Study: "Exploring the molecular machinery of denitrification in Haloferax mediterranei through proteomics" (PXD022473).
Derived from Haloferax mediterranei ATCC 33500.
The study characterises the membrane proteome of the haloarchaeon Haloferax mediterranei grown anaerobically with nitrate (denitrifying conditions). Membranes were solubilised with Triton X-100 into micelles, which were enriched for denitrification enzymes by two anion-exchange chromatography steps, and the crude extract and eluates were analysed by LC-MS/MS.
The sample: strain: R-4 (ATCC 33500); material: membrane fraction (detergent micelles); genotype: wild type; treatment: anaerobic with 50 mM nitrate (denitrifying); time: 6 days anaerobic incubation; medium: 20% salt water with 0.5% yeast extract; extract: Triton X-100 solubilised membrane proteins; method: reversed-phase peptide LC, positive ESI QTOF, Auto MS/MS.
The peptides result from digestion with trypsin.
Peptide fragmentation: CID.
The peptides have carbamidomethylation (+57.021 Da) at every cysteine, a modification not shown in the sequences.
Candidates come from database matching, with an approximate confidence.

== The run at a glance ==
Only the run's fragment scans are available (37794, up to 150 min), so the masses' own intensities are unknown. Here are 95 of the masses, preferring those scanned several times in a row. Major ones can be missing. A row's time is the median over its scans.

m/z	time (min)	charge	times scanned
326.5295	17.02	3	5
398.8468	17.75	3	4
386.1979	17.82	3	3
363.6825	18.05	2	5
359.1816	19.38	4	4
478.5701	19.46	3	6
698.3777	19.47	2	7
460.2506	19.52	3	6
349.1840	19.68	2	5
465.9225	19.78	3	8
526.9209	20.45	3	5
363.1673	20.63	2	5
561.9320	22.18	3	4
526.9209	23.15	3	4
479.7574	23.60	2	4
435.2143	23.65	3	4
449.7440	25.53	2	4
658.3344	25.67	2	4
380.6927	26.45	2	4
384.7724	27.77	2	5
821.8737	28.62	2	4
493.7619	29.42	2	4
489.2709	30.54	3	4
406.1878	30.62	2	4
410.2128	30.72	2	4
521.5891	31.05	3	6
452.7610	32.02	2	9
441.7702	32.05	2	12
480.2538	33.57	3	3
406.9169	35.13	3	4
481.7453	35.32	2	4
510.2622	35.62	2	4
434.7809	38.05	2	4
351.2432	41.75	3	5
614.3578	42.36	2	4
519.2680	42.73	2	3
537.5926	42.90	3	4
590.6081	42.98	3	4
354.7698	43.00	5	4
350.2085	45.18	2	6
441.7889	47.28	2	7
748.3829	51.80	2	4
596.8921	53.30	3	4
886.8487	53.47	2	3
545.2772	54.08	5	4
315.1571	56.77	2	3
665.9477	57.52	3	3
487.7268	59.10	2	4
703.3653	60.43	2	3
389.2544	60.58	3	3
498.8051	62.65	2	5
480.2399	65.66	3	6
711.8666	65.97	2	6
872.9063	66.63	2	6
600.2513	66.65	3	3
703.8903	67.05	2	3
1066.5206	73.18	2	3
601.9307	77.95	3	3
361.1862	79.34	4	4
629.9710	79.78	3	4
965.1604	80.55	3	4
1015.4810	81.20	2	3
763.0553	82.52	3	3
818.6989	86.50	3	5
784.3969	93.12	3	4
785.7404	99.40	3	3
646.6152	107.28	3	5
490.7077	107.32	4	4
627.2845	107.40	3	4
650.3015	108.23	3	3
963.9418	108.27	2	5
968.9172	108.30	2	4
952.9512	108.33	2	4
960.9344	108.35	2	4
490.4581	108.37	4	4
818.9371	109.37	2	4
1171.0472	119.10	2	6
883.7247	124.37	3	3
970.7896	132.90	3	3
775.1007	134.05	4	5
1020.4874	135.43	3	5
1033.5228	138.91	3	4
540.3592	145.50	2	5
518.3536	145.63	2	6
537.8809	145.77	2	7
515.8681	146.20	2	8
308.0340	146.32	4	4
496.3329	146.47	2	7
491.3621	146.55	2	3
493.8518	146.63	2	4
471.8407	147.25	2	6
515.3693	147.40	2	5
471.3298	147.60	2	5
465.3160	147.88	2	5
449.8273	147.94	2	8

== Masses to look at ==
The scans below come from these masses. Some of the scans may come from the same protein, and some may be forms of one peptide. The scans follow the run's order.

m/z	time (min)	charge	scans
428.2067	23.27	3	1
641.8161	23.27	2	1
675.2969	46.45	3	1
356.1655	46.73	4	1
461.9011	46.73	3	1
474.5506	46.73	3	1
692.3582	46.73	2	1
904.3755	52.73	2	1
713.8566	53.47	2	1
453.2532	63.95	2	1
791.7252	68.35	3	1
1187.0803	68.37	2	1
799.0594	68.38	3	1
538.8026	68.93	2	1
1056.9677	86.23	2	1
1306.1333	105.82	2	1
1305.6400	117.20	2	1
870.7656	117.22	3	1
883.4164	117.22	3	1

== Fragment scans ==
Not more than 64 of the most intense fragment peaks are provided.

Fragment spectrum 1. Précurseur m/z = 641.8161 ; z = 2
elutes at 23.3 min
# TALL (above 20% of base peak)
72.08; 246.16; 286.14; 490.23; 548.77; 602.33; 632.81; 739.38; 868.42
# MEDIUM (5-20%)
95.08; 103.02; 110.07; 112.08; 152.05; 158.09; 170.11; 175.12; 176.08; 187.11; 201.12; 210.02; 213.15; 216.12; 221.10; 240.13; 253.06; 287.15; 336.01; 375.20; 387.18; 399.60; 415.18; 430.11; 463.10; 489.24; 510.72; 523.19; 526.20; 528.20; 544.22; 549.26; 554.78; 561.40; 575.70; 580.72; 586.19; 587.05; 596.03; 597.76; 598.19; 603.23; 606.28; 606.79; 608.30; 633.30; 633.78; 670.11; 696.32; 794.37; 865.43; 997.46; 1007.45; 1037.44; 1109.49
Call: ADVEEHLNEAR
Conf.: probable, 90%
Source protein: Uncharacterized protein (HFX_0482, I3R1V4)
Peak identities: 72.08 (V immonium) | 739.38 (y6) | 246.16 (y2) | 602.33 (y5) | 868.42 (y7) | 490.23 (y8-H2O++) | 548.77 (y9++) | 632.81 (p-H2O++) | 286.14 (b3) | 375.20 (y3) | 415.18 (b4) | 633.30 (p-NH3++) | 489.24 (y4) | 544.22 (b5) | 110.07 (H immonium) | 597.76 (y10-NH3++) | 1037.44 (b9) | 997.46 (y8) | 175.12 (y1) | 510.72 (b9-NH3++) | 606.79 (y10++ isotope) | 794.37 (b7) | 606.28 (y10++)

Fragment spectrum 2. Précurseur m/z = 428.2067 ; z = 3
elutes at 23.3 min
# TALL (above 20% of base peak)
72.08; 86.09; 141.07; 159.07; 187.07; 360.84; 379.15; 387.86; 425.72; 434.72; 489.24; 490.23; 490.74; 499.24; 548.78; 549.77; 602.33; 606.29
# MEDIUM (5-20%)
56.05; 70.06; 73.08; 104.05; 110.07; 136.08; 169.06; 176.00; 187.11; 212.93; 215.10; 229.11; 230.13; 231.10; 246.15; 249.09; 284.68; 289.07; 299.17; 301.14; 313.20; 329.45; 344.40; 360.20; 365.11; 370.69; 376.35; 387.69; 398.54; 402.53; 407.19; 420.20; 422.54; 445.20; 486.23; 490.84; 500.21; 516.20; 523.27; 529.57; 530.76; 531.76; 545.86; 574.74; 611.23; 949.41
Same neutral mass as scan 1, in a different charge state and at about the same time. Recurring here: scan 1's y2, y4, y5, y9++ and y10++.
Call: ADVEEHLNEAR
Conf.: confident, 99%
Source protein: Uncharacterized protein (HFX_0482, I3R1V4)
Peak identities: 606.29 (y10++) | 72.08 (V immonium) | 548.78 (y9++) | 434.72 (y7++) | 499.24 (y8++) | 187.07 (b2) | 602.33 (y5) | 489.24 (y4) | 86.09 (L/I immonium) | 159.07 (a2) | 490.23 (y8-H2O++) | 425.72 (y7-H2O++) | 422.54 (p-NH3+++) | 246.15 (y2) | 110.07 (H immonium) | 73.08 (V immonium isotope)

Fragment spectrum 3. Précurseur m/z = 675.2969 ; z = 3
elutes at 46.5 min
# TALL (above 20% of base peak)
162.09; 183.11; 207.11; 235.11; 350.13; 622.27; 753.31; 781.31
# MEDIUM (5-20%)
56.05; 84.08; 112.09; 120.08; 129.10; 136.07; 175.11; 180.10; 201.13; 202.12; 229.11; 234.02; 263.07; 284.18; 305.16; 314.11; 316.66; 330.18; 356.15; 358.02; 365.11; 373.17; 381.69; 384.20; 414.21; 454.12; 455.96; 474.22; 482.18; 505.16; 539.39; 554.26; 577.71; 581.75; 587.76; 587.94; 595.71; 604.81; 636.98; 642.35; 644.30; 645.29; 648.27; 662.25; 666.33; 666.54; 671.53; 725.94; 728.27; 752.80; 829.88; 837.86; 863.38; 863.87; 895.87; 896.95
Call: unassigned

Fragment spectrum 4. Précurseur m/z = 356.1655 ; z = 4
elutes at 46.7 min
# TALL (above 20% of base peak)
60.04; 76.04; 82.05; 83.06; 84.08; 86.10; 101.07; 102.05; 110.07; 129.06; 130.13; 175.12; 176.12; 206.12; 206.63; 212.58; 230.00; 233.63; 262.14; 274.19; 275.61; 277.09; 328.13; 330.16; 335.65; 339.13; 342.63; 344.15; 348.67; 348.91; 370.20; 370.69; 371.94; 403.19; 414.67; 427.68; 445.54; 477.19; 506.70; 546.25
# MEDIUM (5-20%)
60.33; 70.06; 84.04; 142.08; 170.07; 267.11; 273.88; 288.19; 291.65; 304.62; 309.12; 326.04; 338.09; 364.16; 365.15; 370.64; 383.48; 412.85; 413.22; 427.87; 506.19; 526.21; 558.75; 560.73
Call: no confident match

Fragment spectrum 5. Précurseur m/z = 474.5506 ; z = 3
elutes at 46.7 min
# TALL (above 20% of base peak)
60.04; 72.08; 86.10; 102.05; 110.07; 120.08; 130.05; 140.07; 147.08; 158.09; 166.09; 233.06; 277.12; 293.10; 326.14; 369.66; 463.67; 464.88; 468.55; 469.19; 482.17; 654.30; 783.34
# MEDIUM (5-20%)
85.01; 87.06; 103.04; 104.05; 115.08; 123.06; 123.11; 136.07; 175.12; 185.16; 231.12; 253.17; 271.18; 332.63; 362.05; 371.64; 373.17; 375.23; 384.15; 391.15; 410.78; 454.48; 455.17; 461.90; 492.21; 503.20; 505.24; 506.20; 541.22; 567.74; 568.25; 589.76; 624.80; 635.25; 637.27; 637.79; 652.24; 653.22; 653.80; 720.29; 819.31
Call: unknown

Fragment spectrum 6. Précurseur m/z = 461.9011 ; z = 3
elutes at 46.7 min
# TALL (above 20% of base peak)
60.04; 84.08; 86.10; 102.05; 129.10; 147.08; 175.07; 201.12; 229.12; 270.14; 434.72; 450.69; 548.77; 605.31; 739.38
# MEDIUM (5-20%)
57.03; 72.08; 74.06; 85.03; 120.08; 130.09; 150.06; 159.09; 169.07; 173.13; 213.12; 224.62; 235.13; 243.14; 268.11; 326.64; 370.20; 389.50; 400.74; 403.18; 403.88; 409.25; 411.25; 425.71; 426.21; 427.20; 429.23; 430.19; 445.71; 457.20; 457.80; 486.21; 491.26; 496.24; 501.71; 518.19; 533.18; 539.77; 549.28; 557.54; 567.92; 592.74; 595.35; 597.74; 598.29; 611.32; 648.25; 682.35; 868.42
Call: SSLDIEGAAEHVR
Conf.: confident, 99%
Source protein: Uncharacterized protein (HFX_0482, I3R1V4)
Peak identities: 86.10 (L/I immonium) | 605.31 (y11++) | 147.08 (a2) | 201.12 (int SL) | 175.07 (b2) | 60.04 (a1) | 270.14 (b3-H2O) | 434.72 (y8++) | 548.77 (y10++) | 229.12 (int LD) | 739.38 (y7) | 102.05 (E immonium) | 491.26 (y9++) | 868.42 (y8) | 403.18 (b4) | 370.20 (y7++) | 429.23 (int SLDI) | 611.32 (y5) | 72.08 (V immonium) | 539.77 (y10-H2O++) | 682.35 (y6) | 411.25 (y3) | 425.71 (y8-H2O++)

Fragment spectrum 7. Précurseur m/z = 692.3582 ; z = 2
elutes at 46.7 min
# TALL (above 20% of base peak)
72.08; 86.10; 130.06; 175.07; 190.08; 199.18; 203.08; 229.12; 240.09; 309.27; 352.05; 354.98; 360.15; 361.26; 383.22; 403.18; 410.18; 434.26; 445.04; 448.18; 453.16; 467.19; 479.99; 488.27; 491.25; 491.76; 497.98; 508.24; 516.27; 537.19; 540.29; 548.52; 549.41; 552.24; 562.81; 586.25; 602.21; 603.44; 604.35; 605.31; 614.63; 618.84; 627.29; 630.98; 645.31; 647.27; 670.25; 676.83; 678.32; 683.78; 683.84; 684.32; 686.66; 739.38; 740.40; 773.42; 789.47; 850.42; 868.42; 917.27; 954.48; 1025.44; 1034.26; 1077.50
Same neutral mass as scan 6, in a different charge state and at about the same time. The peaks in common include scan 6's b2, b4, y7, y8 and y11++.
Call: SSLDIEGAAEHVR
Conf.: probable, 90%
Source protein: Uncharacterized protein (HFX_0482, I3R1V4)
Peak identities: 86.10 (L/I immonium) | 175.07 (b2) | 403.18 (b4) | 739.38 (y7) | 868.42 (y8) | 683.84 (p-NH3++) | 72.08 (V immonium) | 684.32 (b7-H2O) | 645.31 (b6) | 516.27 (b5) | 605.31 (y11++) | 850.42 (y8-H2O) | 627.29 (b6-H2O) | 540.29 (y4) | 488.27 (a5)

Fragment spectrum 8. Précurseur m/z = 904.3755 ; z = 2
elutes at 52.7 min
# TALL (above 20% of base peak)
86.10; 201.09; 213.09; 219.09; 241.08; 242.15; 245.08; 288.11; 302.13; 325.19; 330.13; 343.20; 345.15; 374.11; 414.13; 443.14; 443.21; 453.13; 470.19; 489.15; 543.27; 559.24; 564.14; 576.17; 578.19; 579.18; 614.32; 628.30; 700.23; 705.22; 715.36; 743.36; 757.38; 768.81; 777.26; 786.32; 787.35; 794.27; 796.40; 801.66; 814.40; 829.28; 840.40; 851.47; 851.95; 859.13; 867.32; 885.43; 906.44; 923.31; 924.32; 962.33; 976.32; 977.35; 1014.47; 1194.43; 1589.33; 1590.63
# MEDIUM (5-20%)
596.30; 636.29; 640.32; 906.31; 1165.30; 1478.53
Call: GALTEAAEAAESEDDEEA
Conf.: confident, 99%
Source protein: Uncharacterized protein (HFX_0482, I3R1V4)
Peak identities: 201.09 (y2-H2O) | 743.36 (b8) | 219.09 (y2) | 489.15 (int EDDE) | 814.40 (b9) | 885.43 (b10) | 543.27 (b6) | 302.13 (int TEA) | 614.32 (b7) | 715.36 (a8) | 976.32 (y9-H2O) | 794.27 (y7) | 1014.47 (b11) | 86.10 (L/I immonium) | 330.13 (y3-H2O) | 242.15 (b3) | 343.20 (b4) | 325.19 (b4-H2O) | 924.32 (y8 isotope) | 923.31 (y8) | 1194.43 (y11) | 578.19 (y5) | 596.30 (b7-H2O)

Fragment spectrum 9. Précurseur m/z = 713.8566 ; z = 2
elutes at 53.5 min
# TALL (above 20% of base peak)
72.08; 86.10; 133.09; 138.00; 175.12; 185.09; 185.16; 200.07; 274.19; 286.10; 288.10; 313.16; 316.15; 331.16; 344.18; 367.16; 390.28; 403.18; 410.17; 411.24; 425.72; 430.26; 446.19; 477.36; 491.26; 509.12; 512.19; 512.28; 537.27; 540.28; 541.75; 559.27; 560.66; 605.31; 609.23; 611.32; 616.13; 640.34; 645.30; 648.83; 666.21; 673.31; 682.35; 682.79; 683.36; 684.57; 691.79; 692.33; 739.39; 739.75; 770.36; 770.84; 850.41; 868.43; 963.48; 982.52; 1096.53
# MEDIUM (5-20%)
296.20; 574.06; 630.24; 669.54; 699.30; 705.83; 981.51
Relative to scan 7, this peptide measures about 43.00 Da heavier. Recurring here: scan 7's y4, y7, y8 and y11++. Shifted by that mass: that scan's b5 to 559.27.
Call: (+43.01)-SSLDIEGAAEHVR
Conf.: probable, 90%
Source protein: Uncharacterized protein (HFX_0482, I3R1V4)
Peak identities: 739.39 (y7) | 648.83 (y12++) | 86.10 (L/I immonium) | 200.07 (b2-H2O) | 868.43 (y8) | 446.19 (b4) | 611.32 (y5) | 175.12 (y1) | 411.24 (y3) | 331.16 (b3) | 1096.53 (y10) | 313.16 (b3-H2O) | 425.72 (y8-H2O++) | 316.15 (int SLD) | 605.31 (y11++) | 274.19 (y2) | 72.08 (V immonium) | 559.27 (b5) | 491.26 (y9++) | 540.28 (y4) | 850.41 (y8-H2O) | 682.35 (y6) | 981.51 (y9)

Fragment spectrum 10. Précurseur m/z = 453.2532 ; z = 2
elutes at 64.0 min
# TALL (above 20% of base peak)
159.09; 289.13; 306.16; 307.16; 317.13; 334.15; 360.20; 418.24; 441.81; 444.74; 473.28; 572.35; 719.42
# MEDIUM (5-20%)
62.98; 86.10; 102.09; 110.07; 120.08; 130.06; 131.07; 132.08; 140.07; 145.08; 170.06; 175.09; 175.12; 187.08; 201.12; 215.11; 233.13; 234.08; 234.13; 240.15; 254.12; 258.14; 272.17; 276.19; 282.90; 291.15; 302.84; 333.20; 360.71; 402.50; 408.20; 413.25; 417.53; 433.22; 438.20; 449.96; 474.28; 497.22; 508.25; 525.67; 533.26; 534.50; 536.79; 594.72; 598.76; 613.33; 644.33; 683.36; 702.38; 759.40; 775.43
Call: WFVIGQR
Conf.: confident, 99%
Source protein: Uncharacterized protein (HFX_0482, I3R1V4)
Peak identities: 306.16 (a2) | 572.35 (y5) | 444.74 (p-NH3++) | 473.28 (y4) | 334.15 (b2) | 159.09 (W immonium) | 719.42 (y6) | 360.20 (y3) | 86.10 (L/I immonium) | 175.12 (y1) | 433.22 (b3) | 120.08 (F immonium)

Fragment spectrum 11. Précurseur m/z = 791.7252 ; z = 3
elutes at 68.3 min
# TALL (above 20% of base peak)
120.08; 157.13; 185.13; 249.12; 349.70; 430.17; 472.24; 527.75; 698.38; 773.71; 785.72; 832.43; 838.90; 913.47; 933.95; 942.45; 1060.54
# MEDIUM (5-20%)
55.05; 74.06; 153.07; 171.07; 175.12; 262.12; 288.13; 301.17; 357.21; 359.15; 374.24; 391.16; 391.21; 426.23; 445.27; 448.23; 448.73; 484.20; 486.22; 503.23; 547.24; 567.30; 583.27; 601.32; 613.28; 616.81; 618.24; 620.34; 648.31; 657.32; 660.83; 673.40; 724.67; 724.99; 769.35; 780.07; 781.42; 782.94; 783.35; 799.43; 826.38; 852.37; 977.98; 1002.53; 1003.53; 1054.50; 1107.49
Call: IATDAPQEEVSTAFNTPPESIR
Conf.: confident, 99%
Source protein: Protein-export membrane protein SecF (secF, I3R6A0)
Peak identities: 698.38 (y6) | 185.13 (b2) | 349.70 (y6++) | 120.08 (F immonium) | 157.13 (a2) | 785.72 (p-H2O+++) | 1060.54 (y9) | 942.45 (y17-H2O++) | 838.90 (y15++) | 472.24 (b5) | 913.47 (y8) | 799.43 (y7) | 601.32 (y5) | 977.98 (y18-H2O++) | 826.38 (b8) | 391.21 (y7-H2O++) | 448.73 (y8-NH3++) | 583.27 (int PQEEV) | 616.81 (y11++) | 74.06 (T immonium) | 175.12 (y1) | 486.22 (int QEEV) | 1054.50 (b10) | 448.23 (y8-H2O++) | 301.17 (y5++) | 262.12 (int FN) | 781.42 (y7-H2O) | 484.20 (int PQEE)

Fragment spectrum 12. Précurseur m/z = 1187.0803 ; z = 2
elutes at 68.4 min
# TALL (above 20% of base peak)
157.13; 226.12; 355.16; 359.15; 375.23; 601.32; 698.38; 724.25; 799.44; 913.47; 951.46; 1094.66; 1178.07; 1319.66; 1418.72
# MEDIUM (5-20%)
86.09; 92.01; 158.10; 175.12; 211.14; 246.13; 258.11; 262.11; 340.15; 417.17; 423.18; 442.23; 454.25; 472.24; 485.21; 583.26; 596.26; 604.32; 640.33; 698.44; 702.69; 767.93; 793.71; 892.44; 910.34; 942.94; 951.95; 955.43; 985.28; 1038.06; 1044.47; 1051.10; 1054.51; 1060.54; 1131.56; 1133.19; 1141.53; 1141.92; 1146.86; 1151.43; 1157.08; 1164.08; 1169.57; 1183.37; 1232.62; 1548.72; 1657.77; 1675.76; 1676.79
The same neutral mass as scan 11, in a different charge state and at about the same time. Recurring here: scan 11's b5, b10, y1, y5, y6, y7, y8 and y9.
Call: IATDAPQEEVSTAFNTPPESIR
Conf.: confident, 99%
Source protein: Protein-export membrane protein SecF (secF, I3R6A0)
Peak identities: 698.38 (y6) | 951.46 (y17++) | 1319.66 (y12) | 1178.07 (p-H2O++) | 226.12 (int PQ) | 601.32 (y5) | 355.16 (int PQE) | 913.47 (y8) | 157.13 (a2) | 1418.72 (y13) | 799.44 (y7) | 375.23 (y3) | 359.15 (int ATDA) | 942.94 (y17-NH3++) | 1232.62 (y11) | 1675.76 (b16) | 1060.54 (y9) | 175.12 (y1) | 955.43 (b9) | 258.11 (int QE) | 1054.51 (b10) | 1141.53 (b11) | 1676.79 (y15) | 86.09 (L/I immonium) | 1131.56 (y10) | 1657.77 (b16-H2O) | 472.24 (b5)

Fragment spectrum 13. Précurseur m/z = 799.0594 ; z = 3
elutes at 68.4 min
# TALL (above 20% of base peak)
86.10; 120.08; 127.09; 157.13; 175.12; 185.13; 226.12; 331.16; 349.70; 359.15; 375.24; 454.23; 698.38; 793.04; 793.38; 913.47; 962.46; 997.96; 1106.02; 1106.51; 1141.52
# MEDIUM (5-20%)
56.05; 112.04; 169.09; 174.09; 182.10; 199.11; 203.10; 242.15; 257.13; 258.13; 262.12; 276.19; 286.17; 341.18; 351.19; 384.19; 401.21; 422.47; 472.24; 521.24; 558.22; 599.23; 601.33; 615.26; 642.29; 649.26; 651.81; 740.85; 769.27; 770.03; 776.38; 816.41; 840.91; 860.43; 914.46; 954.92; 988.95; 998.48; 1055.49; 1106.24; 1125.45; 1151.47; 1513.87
Call: IATDAPQEEVSTAFNTPPESIR and a sodium ion in place of a proton (+21.982 Da), position not fixed by the fragments
Conf.: possible, 40%
Source protein: Protein-export membrane protein SecF (secF, I3R6A0), if the peptide is right
Peak identities: 793.38 (p-NH3+++) | 86.10 (L/I immonium) | 185.13 (b2) | 157.13 (a2) | 962.46 (y17++) | 349.70 (y6++) | 698.38 (y6) | 793.04 (p-H2O+++) | 1106.02 (y20++) | 120.08 (F immonium) | 1141.52 (y21++) | 913.47 (y8) | 375.24 (y3) | 997.96 (y18++) | 226.12 (int PQ) | 454.23 (b5-H2O) | 199.11 (int TP) | 262.12 (int FN) | 601.33 (y5) | 988.95 (y18-H2O++) | 651.81 (y12-NH3++) | 401.21 (b4) | 286.17 (b3) | 341.18 (y6-NH3++) | 1055.49 (y19++) | 840.91 (y15-H2O++) | 472.24 (b5)

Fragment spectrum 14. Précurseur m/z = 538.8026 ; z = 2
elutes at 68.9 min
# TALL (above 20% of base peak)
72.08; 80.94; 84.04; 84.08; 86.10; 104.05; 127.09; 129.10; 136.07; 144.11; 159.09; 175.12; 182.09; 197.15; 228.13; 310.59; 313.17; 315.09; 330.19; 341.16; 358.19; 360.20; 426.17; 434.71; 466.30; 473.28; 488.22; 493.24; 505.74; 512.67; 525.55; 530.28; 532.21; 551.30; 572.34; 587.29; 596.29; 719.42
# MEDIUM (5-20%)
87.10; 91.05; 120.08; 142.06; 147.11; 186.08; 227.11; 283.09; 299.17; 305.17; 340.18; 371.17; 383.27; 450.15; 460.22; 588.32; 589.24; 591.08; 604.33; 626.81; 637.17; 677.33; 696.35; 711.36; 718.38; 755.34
Relative to scan 10, the neutral mass is about 171.10 Da heavier. The peaks in common include that scan's y1, y3, y4, y5 and y6. Shifted by that mass: that scan's b3 to 604.33 (b4 here).
Call: K(+43.01)WFVIGQR
Conf.: probable, 85%
Source protein: Uncharacterized protein (HFX_0482, I3R1V4)
Peak identities: 341.16 (b2-NH3) | 572.34 (y5) | 719.42 (y6) | 86.10 (L/I immonium) | 488.22 (b3-NH3) | 330.19 (a2) | 360.20 (y3) | 84.04 (Q-NH3 immonium) | 473.28 (y4) | 144.11 (a1) | 358.19 (b2) | 72.08 (V immonium) | 159.09 (W immonium) | 530.28 (p-NH3++) | 175.12 (y1) | 587.29 (b4-NH3) | 120.08 (F immonium) | 604.33 (b4) | 340.18 (b2-H2O)

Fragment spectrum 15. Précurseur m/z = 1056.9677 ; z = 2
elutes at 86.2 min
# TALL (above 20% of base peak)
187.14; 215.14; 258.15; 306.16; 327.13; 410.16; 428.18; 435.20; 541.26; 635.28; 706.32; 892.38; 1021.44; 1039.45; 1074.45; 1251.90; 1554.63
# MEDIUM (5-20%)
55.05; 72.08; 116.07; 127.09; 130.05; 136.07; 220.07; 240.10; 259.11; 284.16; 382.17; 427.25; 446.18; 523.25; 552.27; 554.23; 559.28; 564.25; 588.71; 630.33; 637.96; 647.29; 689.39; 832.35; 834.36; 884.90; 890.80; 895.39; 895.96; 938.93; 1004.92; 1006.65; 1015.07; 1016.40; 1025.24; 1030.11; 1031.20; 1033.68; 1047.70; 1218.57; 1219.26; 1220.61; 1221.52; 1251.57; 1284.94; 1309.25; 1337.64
Call: (+42.01)-SQSTLGDDDLFGEAAEEMR
Conf.: probable, 90%
Source protein: Uncharacterized protein (HFX_0482, I3R1V4)
Peak identities: 428.18 (b4-H2O) | 541.26 (b5-H2O) | 1039.45 (y9) | 1554.63 (y14) | 327.13 (b3-H2O) | 187.14 (int TL-CO) | 706.32 (y6) | 215.14 (int TL) | 435.20 (y3) | 1074.45 (b10) | 306.16 (y2) | 635.28 (y5) | 892.38 (y8) | 1021.44 (y9-H2O) | 446.18 (b4) | 564.25 (y4) | 559.28 (b5) | 834.36 (y15++) | 1221.52 (b11) | 130.05 (b1) | 240.10 (b2-H2O) | 884.90 (y16++)

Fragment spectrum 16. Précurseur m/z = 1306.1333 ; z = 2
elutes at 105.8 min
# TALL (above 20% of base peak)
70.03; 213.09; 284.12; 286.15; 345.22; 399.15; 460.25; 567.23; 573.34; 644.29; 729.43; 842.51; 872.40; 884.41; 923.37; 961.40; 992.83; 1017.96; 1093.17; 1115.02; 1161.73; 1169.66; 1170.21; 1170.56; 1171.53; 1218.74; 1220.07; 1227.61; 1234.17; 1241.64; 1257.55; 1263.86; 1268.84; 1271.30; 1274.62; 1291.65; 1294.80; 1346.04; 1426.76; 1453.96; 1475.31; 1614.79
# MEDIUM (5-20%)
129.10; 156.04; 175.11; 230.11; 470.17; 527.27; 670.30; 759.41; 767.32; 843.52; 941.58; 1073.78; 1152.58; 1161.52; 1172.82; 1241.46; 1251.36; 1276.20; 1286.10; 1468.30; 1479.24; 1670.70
Call: SALPDADDVWDADANNVLGVLN(+0.98)GLR
Conf.: probable, 90%
Source protein: Uncharacterized protein (HFX_0482, I3R1V4)
Peak identities: 1170.56 (y22++) | 460.25 (y4) | 729.43 (y7) | 573.34 (y5) | 399.15 (int PDAD) | 345.22 (y3) | 884.41 (b9) | 1169.66 (y11) | 284.12 (int PDA) | 842.51 (y8) | 1426.76 (y14) | 670.30 (b7) | 1670.70 (b16) | 767.32 (b8-H2O) | 941.58 (y9)

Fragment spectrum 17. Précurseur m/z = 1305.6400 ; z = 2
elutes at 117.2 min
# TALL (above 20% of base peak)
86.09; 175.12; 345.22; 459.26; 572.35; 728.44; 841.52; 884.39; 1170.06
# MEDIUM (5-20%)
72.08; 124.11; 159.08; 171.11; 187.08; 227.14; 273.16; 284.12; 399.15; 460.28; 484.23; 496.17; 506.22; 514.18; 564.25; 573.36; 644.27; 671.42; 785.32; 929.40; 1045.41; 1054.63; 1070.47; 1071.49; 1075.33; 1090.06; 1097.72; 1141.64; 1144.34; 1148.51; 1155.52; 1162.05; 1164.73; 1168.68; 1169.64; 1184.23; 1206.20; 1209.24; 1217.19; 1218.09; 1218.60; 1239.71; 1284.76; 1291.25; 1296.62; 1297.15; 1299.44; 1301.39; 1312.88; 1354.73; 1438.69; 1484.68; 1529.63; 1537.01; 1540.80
Compared with scan 16, the neutral mass is about 0.99 Da lighter. The peaks in common include that scan's b9 and y3. Shifted by that mass: scan 16's y4 to 459.26, y5 to 572.35, y7 to 728.44, y8 to 841.52, y11 to 1168.68.
Call: SALPDADDVWDADANNVLGVLNGLR
Conf.: confident, 99%
Source protein: Uncharacterized protein (HFX_0482, I3R1V4)
Peak identities: 1170.06 (y22++) | 572.35 (y5) | 728.44 (y7) | 841.52 (y8) | 345.22 (y3) | 175.12 (y1) | 86.09 (L/I immonium) | 884.39 (b9) | 459.26 (y4) | 785.32 (b8) | 72.08 (V immonium) | 171.11 (int LG) | 1540.80 (y15) | 1070.47 (b10) | 671.42 (y6) | 399.15 (int PDAD) | 484.23 (b5) | 1354.73 (y13) | 514.18 (int PDADD) | 1239.71 (y12) | 1054.63 (y10) | 1168.68 (y11) | 159.08 (b2) | 1296.62 (p-H2O++) | 1218.09 (y23-NH3++)

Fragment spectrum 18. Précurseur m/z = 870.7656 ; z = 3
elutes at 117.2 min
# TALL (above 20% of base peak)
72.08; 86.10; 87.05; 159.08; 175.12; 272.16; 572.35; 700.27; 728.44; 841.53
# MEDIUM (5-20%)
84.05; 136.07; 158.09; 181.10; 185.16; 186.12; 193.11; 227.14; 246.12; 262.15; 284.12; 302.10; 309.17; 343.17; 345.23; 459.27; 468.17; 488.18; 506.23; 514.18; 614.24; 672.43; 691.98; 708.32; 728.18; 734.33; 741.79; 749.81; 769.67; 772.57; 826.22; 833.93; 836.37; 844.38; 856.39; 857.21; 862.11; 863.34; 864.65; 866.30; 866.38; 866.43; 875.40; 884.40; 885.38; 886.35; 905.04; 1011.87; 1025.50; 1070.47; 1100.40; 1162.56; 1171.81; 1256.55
Same neutral mass as scan 17, at another charge and at about the same time. Shared peaks include scan 17's b9, b10, y1, y3, y4, y5, y7 and y8.
Call: SALPDADDVWDADANNVLGVLNGLR
Conf.: probable, 90%
Source protein: Uncharacterized protein (HFX_0482, I3R1V4)
Peak identities: 86.10 (L/I immonium) | 728.44 (y7) | 841.53 (y8) | 72.08 (V immonium) | 272.16 (b3) | 572.35 (y5) | 175.12 (y1) | 87.05 (N immonium) | 866.38 (b9-H2O) | 345.23 (y3) | 302.10 (int DAD) | 284.12 (int PDA) | 1070.47 (b10) | 459.27 (y4) | 884.40 (b9) | 488.18 (int WDAD) | 1256.55 (b12)

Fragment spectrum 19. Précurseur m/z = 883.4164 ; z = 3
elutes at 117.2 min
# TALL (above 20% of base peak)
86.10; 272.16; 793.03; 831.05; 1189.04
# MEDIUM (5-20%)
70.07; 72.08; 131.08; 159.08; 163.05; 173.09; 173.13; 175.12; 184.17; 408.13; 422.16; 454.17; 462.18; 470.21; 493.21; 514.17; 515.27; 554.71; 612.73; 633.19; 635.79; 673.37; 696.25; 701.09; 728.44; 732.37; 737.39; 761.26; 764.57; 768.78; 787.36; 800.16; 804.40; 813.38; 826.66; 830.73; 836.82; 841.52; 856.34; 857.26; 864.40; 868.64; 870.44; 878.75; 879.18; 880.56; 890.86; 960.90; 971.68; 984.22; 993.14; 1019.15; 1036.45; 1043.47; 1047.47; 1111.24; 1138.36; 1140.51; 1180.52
Call: SALPDADDVWDADANNVLGVLNGLR, carrying a calcium ion in place of two protons (+37.947 Da) at an undetermined site
Conf.: possible, 40%
Source protein: Uncharacterized protein (HFX_0482, I3R1V4), if the peptide is right
Peak identities: 86.10 (L/I immonium) | 1189.04 (y22++) | 793.03 (y22+++) | 272.16 (b3) | 159.08 (b2) | 72.08 (V immonium) | 728.44 (y7) | 131.08 (a2) | 175.12 (y1) | 70.07 (P immonium) | 841.52 (y8) | 514.17 (int PDADD) | 1180.52 (y22-NH3++) | 1047.47 (y19++) | 1140.51 (y21++) | 732.37 (y14++)

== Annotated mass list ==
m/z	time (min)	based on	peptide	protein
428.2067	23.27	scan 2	ADVEEHLNEAR	Uncharacterized protein (I3R1V4)
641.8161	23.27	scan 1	ADVEEHLNEAR	Uncharacterized protein (I3R1V4)
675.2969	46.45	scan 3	unknown	-
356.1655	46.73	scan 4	unknown	-
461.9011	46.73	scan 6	SSLDIEGAAEHVR	Uncharacterized protein (I3R1V4)
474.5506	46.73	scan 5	unknown	-
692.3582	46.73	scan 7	SSLDIEGAAEHVR	Uncharacterized protein (I3R1V4)
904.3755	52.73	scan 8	GALTEAAEAAESEDDEEA	Uncharacterized protein (I3R1V4)
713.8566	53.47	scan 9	(+43.01)-SSLDIEGAAEHVR	Uncharacterized protein (I3R1V4)
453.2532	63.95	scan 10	WFVIGQR	Uncharacterized protein (I3R1V4)
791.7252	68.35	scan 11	IATDAPQEEVSTAFNTPPESIR	secF
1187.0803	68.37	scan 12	IATDAPQEEVSTAFNTPPESIR	secF
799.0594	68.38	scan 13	IATDAPQEEVSTAFNTPPESIR plus a sodium ion in place of a proton (+21.982 Da), site not determined (only a guess)	secF, if the peptide is right
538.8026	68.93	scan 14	K(+43.01)WFVIGQR	Uncharacterized protein (I3R1V4)
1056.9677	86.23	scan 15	(+42.01)-SQSTLGDDDLFGEAAEEMR	Uncharacterized protein (I3R1V4)
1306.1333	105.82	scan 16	SALPDADDVWDADANNVLGVLN(+0.98)GLR	Uncharacterized protein (I3R1V4)
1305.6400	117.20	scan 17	SALPDADDVWDADANNVLGVLNGLR	Uncharacterized protein (I3R1V4)
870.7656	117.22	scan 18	SALPDADDVWDADANNVLGVLNGLR	Uncharacterized protein (I3R1V4)
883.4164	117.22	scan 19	SALPDADDVWDADANNVLGVLNGLR and a calcium ion in place of two protons (+37.947 Da), position not fixed by the fragments (only a guess)	Uncharacterized protein (I3R1V4), if the peptide is right

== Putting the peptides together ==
- Scans 1, 2, 6, 7, 8, 9, 10, 14, 15, 16, 17 and 18: 7 peptides of Uncharacterized protein (HFX_0482, I3R1V4). These scans cover residues 2-69, 73-80 and 123-140 of its 149 residues. Scan 19 may belong here too.